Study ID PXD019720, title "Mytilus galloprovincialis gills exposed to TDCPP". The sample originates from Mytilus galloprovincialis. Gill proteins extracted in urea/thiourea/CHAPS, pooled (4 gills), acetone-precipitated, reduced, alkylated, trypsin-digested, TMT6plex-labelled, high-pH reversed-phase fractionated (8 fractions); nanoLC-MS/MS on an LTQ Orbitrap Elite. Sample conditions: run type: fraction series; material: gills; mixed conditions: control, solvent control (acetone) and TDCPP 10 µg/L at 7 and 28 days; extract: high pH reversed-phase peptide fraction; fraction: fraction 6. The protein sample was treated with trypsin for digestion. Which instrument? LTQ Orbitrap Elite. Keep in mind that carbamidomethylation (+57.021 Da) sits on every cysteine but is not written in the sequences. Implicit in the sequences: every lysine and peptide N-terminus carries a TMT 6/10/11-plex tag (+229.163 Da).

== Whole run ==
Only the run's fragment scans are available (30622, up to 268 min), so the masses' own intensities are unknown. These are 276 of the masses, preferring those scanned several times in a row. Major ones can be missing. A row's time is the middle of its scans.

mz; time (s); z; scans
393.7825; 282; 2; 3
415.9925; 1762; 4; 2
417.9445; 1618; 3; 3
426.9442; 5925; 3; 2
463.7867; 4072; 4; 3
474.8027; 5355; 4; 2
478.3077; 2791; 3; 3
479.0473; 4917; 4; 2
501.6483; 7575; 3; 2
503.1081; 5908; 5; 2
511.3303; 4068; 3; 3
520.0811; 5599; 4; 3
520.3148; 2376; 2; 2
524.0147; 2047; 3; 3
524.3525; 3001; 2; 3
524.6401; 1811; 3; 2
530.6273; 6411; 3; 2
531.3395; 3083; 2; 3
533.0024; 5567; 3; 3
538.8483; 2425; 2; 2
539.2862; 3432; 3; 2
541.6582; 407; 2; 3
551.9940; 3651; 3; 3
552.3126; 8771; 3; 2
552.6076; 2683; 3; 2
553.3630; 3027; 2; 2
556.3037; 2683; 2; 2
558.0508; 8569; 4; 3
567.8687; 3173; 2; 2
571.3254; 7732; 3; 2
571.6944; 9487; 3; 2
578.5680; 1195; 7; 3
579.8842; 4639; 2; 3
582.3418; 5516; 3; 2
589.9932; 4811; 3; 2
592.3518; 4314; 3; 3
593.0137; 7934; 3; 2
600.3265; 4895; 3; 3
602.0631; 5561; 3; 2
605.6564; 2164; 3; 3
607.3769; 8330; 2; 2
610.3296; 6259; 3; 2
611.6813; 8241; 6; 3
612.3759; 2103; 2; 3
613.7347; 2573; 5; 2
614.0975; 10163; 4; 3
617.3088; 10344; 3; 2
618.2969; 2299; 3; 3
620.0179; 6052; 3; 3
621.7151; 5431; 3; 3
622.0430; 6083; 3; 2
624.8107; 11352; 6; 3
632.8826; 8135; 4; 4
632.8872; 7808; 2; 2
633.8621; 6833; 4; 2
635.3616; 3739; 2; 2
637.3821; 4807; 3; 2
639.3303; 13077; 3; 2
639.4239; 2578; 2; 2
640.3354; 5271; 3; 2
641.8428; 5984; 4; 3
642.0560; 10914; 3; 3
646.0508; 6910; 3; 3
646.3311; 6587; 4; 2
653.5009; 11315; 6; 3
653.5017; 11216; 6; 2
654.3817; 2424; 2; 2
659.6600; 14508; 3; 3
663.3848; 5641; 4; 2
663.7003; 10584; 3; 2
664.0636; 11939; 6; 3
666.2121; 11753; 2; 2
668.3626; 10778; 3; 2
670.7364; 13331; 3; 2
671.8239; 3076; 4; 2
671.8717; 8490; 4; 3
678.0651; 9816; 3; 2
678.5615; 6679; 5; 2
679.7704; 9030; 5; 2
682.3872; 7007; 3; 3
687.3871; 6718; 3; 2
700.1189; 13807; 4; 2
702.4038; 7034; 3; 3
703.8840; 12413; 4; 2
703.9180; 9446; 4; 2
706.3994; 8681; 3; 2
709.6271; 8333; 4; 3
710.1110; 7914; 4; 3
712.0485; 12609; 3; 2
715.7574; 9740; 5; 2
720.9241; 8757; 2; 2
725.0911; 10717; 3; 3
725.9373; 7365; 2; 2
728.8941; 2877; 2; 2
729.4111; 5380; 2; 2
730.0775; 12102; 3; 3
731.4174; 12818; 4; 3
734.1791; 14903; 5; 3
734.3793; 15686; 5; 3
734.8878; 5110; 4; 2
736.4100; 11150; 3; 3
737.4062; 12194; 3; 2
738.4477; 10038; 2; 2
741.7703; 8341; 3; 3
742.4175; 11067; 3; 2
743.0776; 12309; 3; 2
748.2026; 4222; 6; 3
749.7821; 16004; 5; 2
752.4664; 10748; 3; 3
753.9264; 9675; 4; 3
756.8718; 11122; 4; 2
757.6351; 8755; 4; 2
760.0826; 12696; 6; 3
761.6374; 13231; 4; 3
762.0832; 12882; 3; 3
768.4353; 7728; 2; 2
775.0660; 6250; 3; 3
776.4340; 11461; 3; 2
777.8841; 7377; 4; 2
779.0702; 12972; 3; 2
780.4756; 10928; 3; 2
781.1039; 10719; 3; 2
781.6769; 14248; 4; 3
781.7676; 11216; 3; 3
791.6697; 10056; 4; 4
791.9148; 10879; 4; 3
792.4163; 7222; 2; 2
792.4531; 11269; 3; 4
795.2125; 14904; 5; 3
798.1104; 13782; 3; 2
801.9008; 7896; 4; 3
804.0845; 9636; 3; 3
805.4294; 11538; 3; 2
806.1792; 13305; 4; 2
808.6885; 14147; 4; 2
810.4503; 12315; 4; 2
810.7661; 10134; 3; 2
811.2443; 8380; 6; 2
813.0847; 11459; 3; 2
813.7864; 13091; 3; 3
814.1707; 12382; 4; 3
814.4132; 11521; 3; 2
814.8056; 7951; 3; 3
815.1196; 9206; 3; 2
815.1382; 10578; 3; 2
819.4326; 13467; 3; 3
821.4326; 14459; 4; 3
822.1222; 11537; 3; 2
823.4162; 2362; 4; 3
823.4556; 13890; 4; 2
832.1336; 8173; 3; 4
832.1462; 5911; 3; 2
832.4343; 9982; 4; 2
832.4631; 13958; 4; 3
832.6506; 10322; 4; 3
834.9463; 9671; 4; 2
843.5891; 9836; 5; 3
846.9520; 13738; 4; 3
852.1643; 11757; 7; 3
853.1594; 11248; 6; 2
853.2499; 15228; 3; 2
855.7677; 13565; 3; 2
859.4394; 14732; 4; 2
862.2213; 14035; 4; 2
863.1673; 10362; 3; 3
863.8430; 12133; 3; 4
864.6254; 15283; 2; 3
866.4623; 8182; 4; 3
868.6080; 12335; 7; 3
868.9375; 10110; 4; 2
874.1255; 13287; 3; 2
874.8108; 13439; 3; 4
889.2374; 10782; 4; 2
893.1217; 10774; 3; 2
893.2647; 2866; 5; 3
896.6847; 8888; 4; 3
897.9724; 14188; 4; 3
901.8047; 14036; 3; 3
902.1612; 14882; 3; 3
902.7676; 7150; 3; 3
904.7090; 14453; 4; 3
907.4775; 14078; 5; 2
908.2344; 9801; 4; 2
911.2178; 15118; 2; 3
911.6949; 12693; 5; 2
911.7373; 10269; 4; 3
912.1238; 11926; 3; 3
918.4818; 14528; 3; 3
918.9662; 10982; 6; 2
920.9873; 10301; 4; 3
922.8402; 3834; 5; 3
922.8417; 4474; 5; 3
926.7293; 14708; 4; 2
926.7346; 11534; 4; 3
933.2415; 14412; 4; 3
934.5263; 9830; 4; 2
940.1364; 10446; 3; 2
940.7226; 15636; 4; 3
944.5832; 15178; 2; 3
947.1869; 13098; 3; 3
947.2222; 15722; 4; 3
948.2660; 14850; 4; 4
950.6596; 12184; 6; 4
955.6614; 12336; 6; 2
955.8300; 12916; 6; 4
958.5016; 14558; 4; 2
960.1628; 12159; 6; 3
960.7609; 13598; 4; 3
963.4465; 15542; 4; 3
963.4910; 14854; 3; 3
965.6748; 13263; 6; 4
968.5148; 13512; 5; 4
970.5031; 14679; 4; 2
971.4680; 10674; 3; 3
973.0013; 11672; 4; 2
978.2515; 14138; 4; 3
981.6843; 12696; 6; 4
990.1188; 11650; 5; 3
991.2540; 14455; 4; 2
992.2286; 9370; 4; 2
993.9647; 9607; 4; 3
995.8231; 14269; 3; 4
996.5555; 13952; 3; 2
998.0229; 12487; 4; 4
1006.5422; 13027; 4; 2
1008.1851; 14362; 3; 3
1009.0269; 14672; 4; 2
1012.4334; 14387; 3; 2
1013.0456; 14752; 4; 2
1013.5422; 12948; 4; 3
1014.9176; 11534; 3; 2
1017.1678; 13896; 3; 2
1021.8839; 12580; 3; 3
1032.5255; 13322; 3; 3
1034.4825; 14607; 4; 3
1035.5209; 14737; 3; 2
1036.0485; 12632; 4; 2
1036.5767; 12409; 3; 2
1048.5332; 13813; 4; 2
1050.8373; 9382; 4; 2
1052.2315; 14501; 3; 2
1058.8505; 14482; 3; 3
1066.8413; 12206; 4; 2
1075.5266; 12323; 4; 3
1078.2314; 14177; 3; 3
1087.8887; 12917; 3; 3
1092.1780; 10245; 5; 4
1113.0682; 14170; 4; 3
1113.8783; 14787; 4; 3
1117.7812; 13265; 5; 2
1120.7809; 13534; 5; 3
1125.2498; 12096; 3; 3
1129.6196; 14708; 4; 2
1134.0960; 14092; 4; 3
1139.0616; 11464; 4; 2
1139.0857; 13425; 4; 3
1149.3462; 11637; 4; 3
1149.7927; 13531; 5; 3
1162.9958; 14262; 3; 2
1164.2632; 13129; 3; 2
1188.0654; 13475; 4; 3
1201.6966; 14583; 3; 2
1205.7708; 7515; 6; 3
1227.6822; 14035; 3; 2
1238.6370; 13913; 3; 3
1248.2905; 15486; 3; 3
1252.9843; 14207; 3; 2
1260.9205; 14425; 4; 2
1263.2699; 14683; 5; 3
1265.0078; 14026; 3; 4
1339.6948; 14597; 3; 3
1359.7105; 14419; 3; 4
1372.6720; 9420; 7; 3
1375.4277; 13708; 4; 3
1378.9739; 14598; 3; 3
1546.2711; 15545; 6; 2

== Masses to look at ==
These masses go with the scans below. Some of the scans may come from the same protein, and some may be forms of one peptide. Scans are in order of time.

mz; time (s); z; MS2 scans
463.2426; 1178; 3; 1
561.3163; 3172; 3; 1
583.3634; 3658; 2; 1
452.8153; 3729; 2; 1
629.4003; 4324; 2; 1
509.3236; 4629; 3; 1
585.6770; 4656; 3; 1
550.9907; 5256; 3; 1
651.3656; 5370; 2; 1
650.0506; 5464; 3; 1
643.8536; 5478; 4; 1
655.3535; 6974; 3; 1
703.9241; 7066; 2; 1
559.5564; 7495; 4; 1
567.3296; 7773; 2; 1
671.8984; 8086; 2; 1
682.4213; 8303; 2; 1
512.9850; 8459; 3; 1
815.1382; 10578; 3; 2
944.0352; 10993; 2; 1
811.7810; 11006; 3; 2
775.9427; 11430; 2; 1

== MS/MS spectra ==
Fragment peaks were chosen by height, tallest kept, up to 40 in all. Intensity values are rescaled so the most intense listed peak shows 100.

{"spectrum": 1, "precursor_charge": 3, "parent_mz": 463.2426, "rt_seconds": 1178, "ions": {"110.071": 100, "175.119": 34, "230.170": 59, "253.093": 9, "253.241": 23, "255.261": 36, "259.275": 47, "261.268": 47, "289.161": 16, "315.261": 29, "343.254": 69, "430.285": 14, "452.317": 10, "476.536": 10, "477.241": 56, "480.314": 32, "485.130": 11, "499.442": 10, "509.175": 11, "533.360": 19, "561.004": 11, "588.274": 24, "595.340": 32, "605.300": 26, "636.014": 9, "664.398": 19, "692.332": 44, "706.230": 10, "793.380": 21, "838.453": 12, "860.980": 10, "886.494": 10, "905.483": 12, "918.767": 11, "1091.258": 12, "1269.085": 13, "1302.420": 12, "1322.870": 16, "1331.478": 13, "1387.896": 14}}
Peak annotations: 175.119: y1 +R, 289.161: y2 +N, 477.241: y4 +ST, 605.300: y5 +Q, 692.332: y6 +S, 793.380: y7 +T, 343.254: b1 +I, 480.314: b2 +H, 595.340: b3 +D, 588.274: y5-NH3, 315.261: a1, 452.317: a2, 253.093: int(HD), 110.071: imm H, 230.170: intact tag
Peptide: IHDTSQSTNR
Probability correct: 0.99

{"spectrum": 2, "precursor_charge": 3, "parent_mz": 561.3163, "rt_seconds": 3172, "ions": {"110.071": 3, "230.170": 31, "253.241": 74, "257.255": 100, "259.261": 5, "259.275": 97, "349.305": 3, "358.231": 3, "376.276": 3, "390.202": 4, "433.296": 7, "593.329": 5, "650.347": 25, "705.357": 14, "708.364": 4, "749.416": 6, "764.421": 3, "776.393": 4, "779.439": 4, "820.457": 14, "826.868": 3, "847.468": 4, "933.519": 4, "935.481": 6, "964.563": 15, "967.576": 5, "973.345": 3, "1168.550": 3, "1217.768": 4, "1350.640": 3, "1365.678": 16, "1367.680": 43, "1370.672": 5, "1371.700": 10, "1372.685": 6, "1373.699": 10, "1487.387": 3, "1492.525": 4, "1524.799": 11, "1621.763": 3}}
Peak annotations: 376.276: y1 +K, 433.296: y2 +G, 593.329: y3 +C, 650.347: y4 +G, 749.416: y5 +V, 820.457: y6 +A, 935.481: y7 +D, 390.202: b1 +C, 933.519: b4 +KDA, 230.170: intact tag
Peptide: CKDAVGCGK
Probability correct: 0.90

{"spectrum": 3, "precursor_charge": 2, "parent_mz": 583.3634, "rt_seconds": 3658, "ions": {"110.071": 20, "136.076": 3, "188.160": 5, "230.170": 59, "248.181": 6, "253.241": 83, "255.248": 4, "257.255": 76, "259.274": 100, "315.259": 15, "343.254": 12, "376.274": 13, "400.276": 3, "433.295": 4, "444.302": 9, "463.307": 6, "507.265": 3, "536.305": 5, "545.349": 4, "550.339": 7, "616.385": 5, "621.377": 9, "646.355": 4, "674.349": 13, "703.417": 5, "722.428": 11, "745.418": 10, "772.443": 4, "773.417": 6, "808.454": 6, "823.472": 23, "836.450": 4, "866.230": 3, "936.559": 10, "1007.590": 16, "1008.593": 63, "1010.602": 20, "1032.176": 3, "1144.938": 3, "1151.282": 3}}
Peak annotations: 376.274: y1 +K, 463.307: y2 +S, 550.339: y3 +S, 621.377: y4 +A, 722.428: y5 +T, 823.472: y6 +T, 343.254: b1 +L, 444.302: b2 +T, 545.349: b3 +T, 616.385: b4 +A, 703.417: b5 +S, 772.443: b6-H2O, 315.259: a1, 230.170: intact tag
Peptide: LTTASSK
Probability correct: 0.99

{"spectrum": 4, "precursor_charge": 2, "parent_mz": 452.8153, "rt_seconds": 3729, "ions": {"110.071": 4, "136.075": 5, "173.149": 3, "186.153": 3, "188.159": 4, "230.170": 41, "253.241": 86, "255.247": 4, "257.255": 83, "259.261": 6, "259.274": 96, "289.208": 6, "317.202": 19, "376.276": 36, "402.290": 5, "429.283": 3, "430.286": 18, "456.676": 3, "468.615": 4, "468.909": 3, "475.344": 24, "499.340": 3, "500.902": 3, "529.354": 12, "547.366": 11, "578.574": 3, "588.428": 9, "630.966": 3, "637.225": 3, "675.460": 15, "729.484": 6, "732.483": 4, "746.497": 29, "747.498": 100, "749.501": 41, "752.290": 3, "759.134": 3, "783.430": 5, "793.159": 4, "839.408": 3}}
Peak annotations: -
Peptide: no reliable match

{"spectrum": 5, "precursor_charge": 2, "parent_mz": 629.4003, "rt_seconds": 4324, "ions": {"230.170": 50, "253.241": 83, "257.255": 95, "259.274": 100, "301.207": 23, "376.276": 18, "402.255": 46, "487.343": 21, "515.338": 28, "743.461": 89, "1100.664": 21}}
Peak annotations: 376.276: y1 +K, 743.461: y5, 301.207: b1 +A, 402.255: b2 +T, 515.338: b3 +I, 487.343: a3, 230.170: intact tag
Peptide: ATIPAQAK
Probability correct: 0.95

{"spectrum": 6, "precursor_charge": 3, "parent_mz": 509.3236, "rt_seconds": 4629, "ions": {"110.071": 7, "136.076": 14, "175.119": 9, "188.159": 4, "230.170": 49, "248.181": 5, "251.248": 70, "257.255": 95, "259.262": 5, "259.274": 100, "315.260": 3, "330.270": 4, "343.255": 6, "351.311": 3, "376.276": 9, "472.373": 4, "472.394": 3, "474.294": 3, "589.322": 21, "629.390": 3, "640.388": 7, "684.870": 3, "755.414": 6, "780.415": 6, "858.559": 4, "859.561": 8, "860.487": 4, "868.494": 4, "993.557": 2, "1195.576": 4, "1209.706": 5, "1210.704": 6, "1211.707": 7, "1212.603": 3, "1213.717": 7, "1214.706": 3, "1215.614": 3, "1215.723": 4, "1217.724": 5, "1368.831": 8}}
Peak annotations: 376.276: y1 +K, 640.388: y3 +TY, 755.414: y4 +D, 868.494: y5 +L, 136.076: imm Y, 230.170: intact tag
Peptide: AKLDTYK
Probability correct: 0.90

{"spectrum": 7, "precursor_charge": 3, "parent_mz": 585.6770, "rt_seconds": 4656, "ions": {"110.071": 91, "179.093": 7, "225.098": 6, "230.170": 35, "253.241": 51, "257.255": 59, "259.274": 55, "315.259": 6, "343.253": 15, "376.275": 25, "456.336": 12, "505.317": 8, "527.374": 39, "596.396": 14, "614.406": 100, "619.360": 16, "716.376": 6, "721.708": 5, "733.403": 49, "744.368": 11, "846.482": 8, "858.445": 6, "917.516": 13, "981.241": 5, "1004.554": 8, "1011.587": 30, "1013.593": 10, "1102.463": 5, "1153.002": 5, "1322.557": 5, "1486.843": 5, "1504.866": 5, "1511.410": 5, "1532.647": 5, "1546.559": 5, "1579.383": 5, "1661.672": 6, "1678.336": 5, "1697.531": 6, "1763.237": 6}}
Peak annotations: 376.275: y1 +K, 505.317: y2 +E, 619.360: y3 +N, 733.403: y4 +N, 846.482: y5 +L, 917.516: y6 +A, 1004.554: y7 +S, 343.253: b1 +L, 456.336: b2 +I, 527.374: b3 +A, 614.406: b4 +S, 716.376: y4-NH3, 596.396: b4-H2O, 315.259: a1, 225.098: int(SH), 110.071: imm H, 230.170: intact tag
Peptide: LIASHSALNNEK
Probability correct: 0.99

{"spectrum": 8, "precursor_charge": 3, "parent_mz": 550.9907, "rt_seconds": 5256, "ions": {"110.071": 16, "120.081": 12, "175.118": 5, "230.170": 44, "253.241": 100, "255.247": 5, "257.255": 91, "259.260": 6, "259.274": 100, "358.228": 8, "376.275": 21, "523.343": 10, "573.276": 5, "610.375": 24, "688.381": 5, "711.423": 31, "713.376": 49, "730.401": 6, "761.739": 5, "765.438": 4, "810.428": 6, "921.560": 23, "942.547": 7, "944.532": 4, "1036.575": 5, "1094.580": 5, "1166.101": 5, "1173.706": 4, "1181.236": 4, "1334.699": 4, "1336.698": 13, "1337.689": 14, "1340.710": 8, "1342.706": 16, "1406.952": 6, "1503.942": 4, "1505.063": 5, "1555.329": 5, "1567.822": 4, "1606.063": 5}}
Peak annotations: 376.275: y1 +K, 523.343: y2 +F, 610.375: y3 +S, 711.423: y4 +T, 921.560: y6 +PI, 358.228: b1 +Q, 730.401: b4 +TRD, 713.376: b4-NH3, 810.428: b5-NH3, 120.081: imm F, 230.170: intact tag
Peptide: QTRDPITSFK
Probability correct: 0.99

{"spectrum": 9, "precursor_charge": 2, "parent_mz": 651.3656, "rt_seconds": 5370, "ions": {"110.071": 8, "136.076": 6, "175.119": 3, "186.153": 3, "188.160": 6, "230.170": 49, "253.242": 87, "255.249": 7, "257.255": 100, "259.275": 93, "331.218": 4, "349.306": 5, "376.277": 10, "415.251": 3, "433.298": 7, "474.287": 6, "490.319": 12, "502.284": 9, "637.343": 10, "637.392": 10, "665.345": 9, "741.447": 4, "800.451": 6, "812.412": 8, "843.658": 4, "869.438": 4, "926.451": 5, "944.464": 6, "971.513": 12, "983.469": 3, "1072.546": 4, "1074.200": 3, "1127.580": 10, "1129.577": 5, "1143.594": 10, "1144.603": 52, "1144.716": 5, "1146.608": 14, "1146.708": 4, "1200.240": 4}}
Peak annotations: 376.277: y1 +K, 433.298: y2 +G, 490.319: y3 +G, 637.392: y4 +F, 800.451: y5 +Y, 971.513: y7 +GN, 331.218: b1 +T, 502.284: b3 +GN, 665.345: b4 +Y, 812.412: b5 +F, 869.438: b6 +G, 926.451: b7 +G, 474.287: a3, 136.076: imm Y, 230.170: intact tag
Peptide: TGNYFGGK
Probability correct: 0.99

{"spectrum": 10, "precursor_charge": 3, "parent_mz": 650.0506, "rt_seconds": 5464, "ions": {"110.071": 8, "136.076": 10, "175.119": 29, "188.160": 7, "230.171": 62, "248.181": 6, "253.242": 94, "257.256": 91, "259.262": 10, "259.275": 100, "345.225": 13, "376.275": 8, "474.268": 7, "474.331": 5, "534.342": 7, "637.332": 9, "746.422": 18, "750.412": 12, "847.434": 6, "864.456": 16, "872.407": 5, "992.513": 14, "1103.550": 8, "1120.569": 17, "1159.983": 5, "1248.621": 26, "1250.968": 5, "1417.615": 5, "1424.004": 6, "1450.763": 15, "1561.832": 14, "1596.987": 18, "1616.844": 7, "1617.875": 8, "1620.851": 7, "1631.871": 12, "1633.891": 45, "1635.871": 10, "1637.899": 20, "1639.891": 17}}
Peak annotations: 175.119: y1 +R, 345.225: y3 +AV, 474.268: y4 +E, 637.332: y5 +Y, 750.412: y6 +L, 864.456: y7 +N, 992.513: y8 +Q, 1120.569: y9 +Q, 1248.621: y10 +Q, 847.434: y7-NH3, 1103.550: y9-NH3, 534.342: b5-NH3^2, 136.076: imm Y, 230.171: intact tag
Peptide: LKQQQNLYEAVR
Probability correct: 0.99

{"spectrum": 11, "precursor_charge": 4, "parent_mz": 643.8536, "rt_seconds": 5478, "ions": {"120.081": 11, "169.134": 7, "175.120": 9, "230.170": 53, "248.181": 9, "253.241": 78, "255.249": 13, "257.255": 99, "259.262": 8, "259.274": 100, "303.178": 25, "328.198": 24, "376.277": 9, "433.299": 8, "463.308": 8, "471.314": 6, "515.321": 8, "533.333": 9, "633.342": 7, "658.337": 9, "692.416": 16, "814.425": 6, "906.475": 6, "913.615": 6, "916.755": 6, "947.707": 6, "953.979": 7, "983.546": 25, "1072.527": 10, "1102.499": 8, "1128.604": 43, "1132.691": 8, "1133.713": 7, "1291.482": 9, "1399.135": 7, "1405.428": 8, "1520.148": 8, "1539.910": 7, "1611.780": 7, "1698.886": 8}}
Peak annotations: -
Peptide: no confident match

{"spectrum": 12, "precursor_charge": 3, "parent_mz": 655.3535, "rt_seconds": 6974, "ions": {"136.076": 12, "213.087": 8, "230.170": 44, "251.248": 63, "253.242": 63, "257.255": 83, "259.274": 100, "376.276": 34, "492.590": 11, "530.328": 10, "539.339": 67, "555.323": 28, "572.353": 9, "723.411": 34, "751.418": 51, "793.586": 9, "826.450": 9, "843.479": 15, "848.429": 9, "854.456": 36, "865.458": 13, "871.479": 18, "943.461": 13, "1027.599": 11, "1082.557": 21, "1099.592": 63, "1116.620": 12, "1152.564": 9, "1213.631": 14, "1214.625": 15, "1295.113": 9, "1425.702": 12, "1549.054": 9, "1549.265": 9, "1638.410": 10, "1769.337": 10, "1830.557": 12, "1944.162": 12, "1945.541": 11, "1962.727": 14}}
Peak annotations: 376.276: y1 +K, 539.339: y2 +Y, 751.418: y4 +PD, 865.458: y5 +N, 572.353: b2 +WR, 871.479: b5 +PAM, 1099.592: b7 +ID, 1213.631: b8 +N, 1425.702: b10 +PD, 848.429: y5-NH3, 555.323: b2-NH3, 723.411: b4-NH3, 854.456: b5-NH3, 1082.557: b7-NH3, 843.479: a5, 213.087: int(PD), 136.076: imm Y, 230.170: intact tag, 1214.625: b8 M+1
Peptide: WRPAMIDNPDYK
Probability correct: 0.99

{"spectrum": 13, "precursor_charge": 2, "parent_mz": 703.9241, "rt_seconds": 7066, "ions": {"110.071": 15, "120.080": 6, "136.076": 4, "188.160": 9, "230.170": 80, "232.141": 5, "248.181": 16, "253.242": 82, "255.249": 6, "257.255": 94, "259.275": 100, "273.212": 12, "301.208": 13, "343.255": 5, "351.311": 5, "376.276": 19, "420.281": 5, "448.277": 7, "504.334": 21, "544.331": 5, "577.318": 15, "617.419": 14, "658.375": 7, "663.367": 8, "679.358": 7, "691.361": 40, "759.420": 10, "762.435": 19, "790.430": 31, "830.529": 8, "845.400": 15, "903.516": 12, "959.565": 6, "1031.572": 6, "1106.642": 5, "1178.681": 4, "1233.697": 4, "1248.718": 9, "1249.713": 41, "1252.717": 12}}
Peak annotations: 376.276: y1 +K, 504.334: y2 +Q, 617.419: y3 +I, 830.529: y5 +NV, 959.565: y6 +E, 1106.642: y7 +F, 301.208: b1 +A, 448.277: b2 +F, 577.318: b3 +E, 691.361: b4 +N, 790.430: b5 +V, 903.516: b6 +I, 1031.572: b7 +Q, 273.212: a1, 420.281: a2, 663.367: a4, 762.435: a5, 120.080: imm F, 230.170: intact tag
Peptide: AFENVIQK
Probability correct: 0.99

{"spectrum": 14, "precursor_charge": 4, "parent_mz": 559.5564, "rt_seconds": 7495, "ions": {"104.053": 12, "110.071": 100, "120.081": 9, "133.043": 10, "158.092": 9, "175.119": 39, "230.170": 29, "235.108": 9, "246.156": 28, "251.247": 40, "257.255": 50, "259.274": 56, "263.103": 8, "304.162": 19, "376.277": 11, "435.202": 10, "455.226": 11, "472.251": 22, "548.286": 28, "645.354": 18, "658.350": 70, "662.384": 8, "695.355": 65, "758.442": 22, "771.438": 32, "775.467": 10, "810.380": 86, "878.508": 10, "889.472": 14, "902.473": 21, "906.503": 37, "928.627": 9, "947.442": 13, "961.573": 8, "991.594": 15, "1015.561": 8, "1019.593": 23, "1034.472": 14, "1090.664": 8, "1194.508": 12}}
Peak annotations: 175.119: y1 +R, 304.162: y2 +E, 435.202: y3 +M, 548.286: y4 +L, 695.355: y5 +F, 810.380: y6 +D, 947.442: y7 +H, 1034.472: y8 +S, 1194.508: y9 +C, 928.627: b4, 158.092: y1-NH3, 235.108: int(DF-CO), 263.103: int(DF), 104.053: imm M, 110.071: imm H, 120.081: imm F, 133.043: imm C(cam), 230.170: intact tag
Peptide: KIVELCSHDFLMER
Probability correct: 0.99

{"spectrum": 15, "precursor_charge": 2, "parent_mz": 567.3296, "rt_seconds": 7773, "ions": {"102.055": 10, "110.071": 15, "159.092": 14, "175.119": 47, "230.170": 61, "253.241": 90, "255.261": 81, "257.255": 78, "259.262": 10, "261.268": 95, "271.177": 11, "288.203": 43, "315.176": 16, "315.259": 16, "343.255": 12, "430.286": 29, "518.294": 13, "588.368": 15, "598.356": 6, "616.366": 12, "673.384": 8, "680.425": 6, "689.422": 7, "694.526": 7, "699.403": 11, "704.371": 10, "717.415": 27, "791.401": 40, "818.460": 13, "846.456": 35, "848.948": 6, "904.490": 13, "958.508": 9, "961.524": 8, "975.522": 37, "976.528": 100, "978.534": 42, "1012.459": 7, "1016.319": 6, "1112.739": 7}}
Peak annotations: 175.119: y1 +R, 288.203: y2 +L, 518.294: y4 +TE, 704.371: y5 +W, 791.401: y6 +S, 343.255: b1 +L, 430.286: b2 +S, 616.366: b3 +W, 717.415: b4 +T, 846.456: b5 +E, 271.177: y2-NH3, 598.356: b3-H2O, 699.403: b4-H2O, 315.259: a1, 588.368: a3, 689.422: a4, 818.460: a5, 102.055: imm E, 159.092: imm W, 230.170: intact tag
Peptide: LSWTELR
Probability correct: 0.99

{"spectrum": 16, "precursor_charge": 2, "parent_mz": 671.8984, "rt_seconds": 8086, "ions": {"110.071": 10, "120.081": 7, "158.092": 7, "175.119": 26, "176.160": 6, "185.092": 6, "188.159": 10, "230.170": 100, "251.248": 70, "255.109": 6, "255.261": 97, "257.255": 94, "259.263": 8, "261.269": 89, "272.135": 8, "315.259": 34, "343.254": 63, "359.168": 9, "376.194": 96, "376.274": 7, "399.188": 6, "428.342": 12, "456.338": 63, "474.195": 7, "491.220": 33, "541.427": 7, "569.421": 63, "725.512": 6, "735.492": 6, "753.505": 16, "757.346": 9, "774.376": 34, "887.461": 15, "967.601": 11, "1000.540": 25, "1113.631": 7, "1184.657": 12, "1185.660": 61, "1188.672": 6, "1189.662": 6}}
Peak annotations: 175.119: y1 +R, 376.194: y3 +SN, 491.220: y4 +N(deam), 774.376: y7 +PSV, 887.461: y8 +L, 1000.540: y9 +I, 343.254: b1 +L, 456.338: b2 +I, 569.421: b3 +L, 753.505: b5 +PS, 967.601: b7 +VN(deam), 158.092: y1-NH3, 272.135: y2-NH3, 359.168: y3-NH3, 474.195: y4-NH3, 757.346: y7-NH3, 735.492: b5-H2O, 315.259: a1, 428.342: a2, 541.427: a3, 725.512: a5, 185.092: int(PS), 399.188: int(PSVN(deam)), 230.170: intact tag
Peptide: LILPSVN(deam)SNR
Probability correct: 0.99

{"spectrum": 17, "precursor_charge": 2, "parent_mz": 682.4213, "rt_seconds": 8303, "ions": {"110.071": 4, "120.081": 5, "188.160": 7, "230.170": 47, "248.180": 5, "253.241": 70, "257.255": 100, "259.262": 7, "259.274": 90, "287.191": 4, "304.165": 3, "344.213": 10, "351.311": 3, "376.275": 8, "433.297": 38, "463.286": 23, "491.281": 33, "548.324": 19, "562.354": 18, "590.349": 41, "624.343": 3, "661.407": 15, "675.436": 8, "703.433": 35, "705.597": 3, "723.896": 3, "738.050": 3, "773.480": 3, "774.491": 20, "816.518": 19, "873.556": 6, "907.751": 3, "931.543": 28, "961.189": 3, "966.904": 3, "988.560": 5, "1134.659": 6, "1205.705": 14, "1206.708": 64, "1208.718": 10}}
Peak annotations: 376.275: y1 +K, 433.297: y2 +G, 548.324: y3 +D, 661.407: y4 +I, 774.491: y5 +L, 873.556: y6 +V, 287.191: b1 +G, 344.213: b2 +G, 491.281: b3 +F, 590.349: b4 +V, 703.433: b5 +L, 816.518: b6 +I, 931.543: b7 +D, 988.560: b8 +G, 463.286: a3, 562.354: a4, 675.436: a5, 304.165: int(GFV), 120.081: imm F, 230.170: intact tag
Peptide: GGFVLIDGK
Probability correct: 0.99

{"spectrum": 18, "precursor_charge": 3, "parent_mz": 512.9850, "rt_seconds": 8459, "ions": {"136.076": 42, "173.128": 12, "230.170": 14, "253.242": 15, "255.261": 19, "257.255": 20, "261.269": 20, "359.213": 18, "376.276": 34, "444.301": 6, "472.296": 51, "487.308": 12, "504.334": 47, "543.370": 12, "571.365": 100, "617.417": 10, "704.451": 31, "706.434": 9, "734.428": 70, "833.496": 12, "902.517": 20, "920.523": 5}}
Peak annotations: 376.276: y1 +K, 504.334: y2 +Q, 617.417: y3 +L, 704.451: y4 +S, 359.213: b1 +E, 472.296: b2 +L, 571.365: b3 +V, 734.428: b4 +Y, 833.496: b5 +V, 920.523: b6 +S, 487.308: y2-NH3, 902.517: b6-H2O, 444.301: a2, 543.370: a3, 706.434: a4, 136.076: imm Y, 230.170: intact tag
Peptide: ELVYVSLQK
Probability correct: 0.99

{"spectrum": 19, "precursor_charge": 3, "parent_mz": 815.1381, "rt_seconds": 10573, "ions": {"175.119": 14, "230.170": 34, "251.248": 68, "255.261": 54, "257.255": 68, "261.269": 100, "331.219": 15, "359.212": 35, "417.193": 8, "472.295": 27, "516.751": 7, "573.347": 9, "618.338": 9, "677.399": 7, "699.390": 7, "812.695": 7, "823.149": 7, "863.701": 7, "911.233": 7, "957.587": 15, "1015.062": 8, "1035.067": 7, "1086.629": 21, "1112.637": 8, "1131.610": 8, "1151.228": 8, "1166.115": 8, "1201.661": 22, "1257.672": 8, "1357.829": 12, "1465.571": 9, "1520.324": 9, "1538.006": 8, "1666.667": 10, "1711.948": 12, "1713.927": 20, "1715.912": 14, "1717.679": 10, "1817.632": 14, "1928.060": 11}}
Peak annotations: 175.119: y1 +R, 618.338: y5, 957.587: y8 +ILI, 1086.629: y9 +E, 1201.661: y10 +D, 359.212: b1 +E, 472.295: b2 +I, 573.347: b3 +T, 417.193: y3-NH3, 331.219: a1, 230.170: intact tag
Peptide: EITPSQKDEILIAIMQR
Probability correct: 0.99

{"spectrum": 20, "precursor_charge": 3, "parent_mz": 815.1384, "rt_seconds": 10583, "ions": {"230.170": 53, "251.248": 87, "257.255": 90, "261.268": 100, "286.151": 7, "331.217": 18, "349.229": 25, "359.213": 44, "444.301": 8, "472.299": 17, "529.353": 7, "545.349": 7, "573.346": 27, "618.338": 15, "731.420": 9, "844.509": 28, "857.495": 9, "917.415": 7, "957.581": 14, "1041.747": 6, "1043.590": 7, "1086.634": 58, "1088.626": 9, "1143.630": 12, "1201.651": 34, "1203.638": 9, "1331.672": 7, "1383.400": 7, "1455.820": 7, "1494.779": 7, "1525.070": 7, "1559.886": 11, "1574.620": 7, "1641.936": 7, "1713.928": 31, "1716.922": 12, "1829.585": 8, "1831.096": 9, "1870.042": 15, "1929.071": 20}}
The same precursor as scan 19 and at about the same time. Recurring here: that scan's b1, b2, b3, y5, y8, y9 and y10.
Peak annotations: 618.338: y5, 731.420: y6 +I, 844.509: y7 +L, 957.581: y8 +I, 1086.634: y9 +E, 1201.651: y10 +D, 359.213: b1 +E, 472.299: b2 +I, 573.346: b3 +T, 286.151: y2-NH3, 331.217: a1, 444.301: a2, 545.349: a3, 230.170: intact tag
Peptide: EITPSQKDEILIAIMQR
Probability correct: 0.99

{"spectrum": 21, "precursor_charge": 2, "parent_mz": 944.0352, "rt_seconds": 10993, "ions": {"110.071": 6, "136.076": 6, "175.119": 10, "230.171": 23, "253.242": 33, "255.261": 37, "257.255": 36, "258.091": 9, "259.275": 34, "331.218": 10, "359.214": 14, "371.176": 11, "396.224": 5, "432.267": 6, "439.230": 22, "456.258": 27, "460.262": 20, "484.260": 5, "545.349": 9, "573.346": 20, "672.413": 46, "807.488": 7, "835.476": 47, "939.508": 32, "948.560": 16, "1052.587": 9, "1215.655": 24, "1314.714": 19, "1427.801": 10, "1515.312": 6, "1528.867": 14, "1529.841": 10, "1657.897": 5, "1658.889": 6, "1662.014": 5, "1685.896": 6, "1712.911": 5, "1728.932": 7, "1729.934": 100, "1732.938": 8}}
Peak annotations: 175.119: y1 +R, 456.258: y4 +PPS, 939.508: y8, 1052.587: y9 +I, 1215.655: y10 +Y, 1314.714: y11 +V, 1427.801: y12 +L, 359.214: b1 +E, 460.262: b2 +T, 573.346: b3 +L, 672.413: b4 +V, 835.476: b5 +Y, 948.560: b6 +I, 1528.867: b11, 439.230: y4-NH3, 331.218: a1, 432.267: a2, 545.349: a3, 258.091: int(PC), 371.176: int(IPC), 484.260: int(IPCI), 136.076: imm Y, 230.171: intact tag
Peptide: ETLVYIPCIIPPSR
Probability correct: 0.99

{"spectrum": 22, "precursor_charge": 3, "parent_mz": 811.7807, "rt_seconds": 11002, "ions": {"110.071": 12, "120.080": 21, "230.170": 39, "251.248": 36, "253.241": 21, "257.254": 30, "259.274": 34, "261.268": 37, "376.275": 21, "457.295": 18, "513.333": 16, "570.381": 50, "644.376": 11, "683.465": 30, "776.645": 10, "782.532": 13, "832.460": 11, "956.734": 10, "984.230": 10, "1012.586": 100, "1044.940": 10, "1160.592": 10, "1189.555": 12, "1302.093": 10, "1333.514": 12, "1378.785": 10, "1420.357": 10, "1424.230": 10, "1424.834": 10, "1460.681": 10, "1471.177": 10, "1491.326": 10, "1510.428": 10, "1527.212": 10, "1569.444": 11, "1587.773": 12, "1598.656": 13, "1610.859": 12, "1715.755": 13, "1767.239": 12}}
Peak annotations: 376.275: y1 +K, 513.333: y2 +H, 644.376: y3 +M, 832.460: y5 +TS, 1160.592: y9, 457.295: b2 +QV, 570.381: b3 +I, 683.465: b4 +I, 782.532: b5 +V, 1012.586: b7 +DD, 110.071: imm H, 120.080: imm F, 230.170: intact tag
Peptide: QVIIVDDIFGEAATSMHK at M+1
Probability correct: 0.99

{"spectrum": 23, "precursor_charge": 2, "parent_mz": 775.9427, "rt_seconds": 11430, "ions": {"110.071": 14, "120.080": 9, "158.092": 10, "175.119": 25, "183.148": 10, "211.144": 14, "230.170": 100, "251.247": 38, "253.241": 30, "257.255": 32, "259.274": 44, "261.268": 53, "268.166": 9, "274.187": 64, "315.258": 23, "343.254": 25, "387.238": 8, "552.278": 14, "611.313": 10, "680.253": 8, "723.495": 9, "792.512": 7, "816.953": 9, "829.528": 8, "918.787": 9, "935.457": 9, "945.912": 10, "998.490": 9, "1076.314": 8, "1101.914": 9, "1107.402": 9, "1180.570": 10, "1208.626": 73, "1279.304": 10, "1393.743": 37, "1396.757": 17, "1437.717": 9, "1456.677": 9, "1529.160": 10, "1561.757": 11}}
Peak annotations: 175.119: y1 +R, 274.187: y2 +V, 552.278: y4 +YD, 998.490: y8, 1208.626: y10 +PI, 343.254: b1 +L, 723.495: b5, 158.092: y1-NH3, 315.258: a1, 120.080: imm F, 230.170: intact tag
Peptide: LPILGFEYDVR
Probability correct: 0.99

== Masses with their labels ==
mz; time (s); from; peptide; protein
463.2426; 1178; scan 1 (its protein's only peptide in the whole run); IHDTSQSTNR; t-SNARE coiled-coil homology domain-containing protein (A0A8B6D756) (rests on one peptide)
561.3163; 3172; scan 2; CKDAVGCGK; Calnexin (A0A8B6F1Q0)
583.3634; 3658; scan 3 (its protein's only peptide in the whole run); LTTASSK; ADP-ribosylation factor GTPase-activating protein 1 (A0A8B6EBP4) (rests on one peptide)
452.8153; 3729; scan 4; unlabelled; -
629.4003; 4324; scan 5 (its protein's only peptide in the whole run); ATIPAQAK; Nuclear pore complex protein Nup214 (A0A8B6FIV9) (rests on one peptide)
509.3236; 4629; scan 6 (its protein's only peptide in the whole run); AKLDTYK; UspA domain-containing protein (A0A8B6BJ46) (rests on one peptide)
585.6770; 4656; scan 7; LIASHSALNNEK; Novel STAND NTPase 3 domain-containing protein (A0A8B6DXU5)
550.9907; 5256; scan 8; QTRDPITSFK; Pyruvate dehydrogenase E1 component subunit alpha (A0A8B6BVX9)
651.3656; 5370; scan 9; TGNYFGGK; Novel STAND NTPase 3 domain-containing protein (A0A8B6DXU5)
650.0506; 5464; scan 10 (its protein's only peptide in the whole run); LKQQQNLYEAVR; Cilia- and flagella-associated protein 58 central coiled coil domain-containing protein (A0A8B6DMR2) (rests on one peptide)
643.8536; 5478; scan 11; unlabelled; -
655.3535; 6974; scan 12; WRPAMIDNPDYK; Calnexin (A0A8B6F1Q0)
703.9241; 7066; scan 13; AFENVIQK; Novel STAND NTPase 3 domain-containing protein (A0A8B6DXU5)
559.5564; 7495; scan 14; KIVELCSHDFLMER; Novel STAND NTPase 3 domain-containing protein (A0A8B6DXU5)
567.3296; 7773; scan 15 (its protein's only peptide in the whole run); LSWTELR; Sulfhydryl light chain (A0A8B6BNR2) (rests on one peptide)
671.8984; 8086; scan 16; LILPSVN(deam)SNR; Selenium-binding protein 1 (A0A8B6CP85)
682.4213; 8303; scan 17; GGFVLIDGK; Selenium-binding protein 1 (A0A8B6CP85)
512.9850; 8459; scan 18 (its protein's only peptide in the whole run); ELVYVSLQK; Uncharacterized protein (A0A8B6HTR7) (rests on one peptide)
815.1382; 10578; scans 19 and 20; EITPSQKDEILIAIMQR; Novel STAND NTPase 3 domain-containing protein (A0A8B6DXU5)
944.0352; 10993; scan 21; ETLVYIPCIIPPSR; Selenium-binding protein 1 (A0A8B6CP85)
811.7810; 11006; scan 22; QVIIVDDIFGEAATSMHK at M+1; Novel STAND NTPase 3 domain-containing protein (A0A8B6DXU5)
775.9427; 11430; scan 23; LPILGFEYDVR; FYVE-type domain-containing protein (A0A8B6BXM3)

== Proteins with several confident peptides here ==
- Scans 2 and 12: 2 peptides of Calnexin (MGAL_10B072032, A0A8B6F1Q0). These scans cover residues 173-181 and 196-207 of its 412 residues.
- Scans 7, 9, 13, 14, 19, 20 and 22: 6 peptides of Novel STAND NTPase 3 domain-containing protein (MGAL_10B011578, A0A8B6DXU5). These scans cover residues 237-254, 377-384, 484-497, 500-507, 537-548 and 934-950 of its 962 residues.
- Scans 16, 17 and 21: 3 peptides of Selenium-binding protein 1 (MGAL_10B044391, A0A8B6CP85). These scans cover residues 22-35, 93-102 and 160-168 of its 479 residues.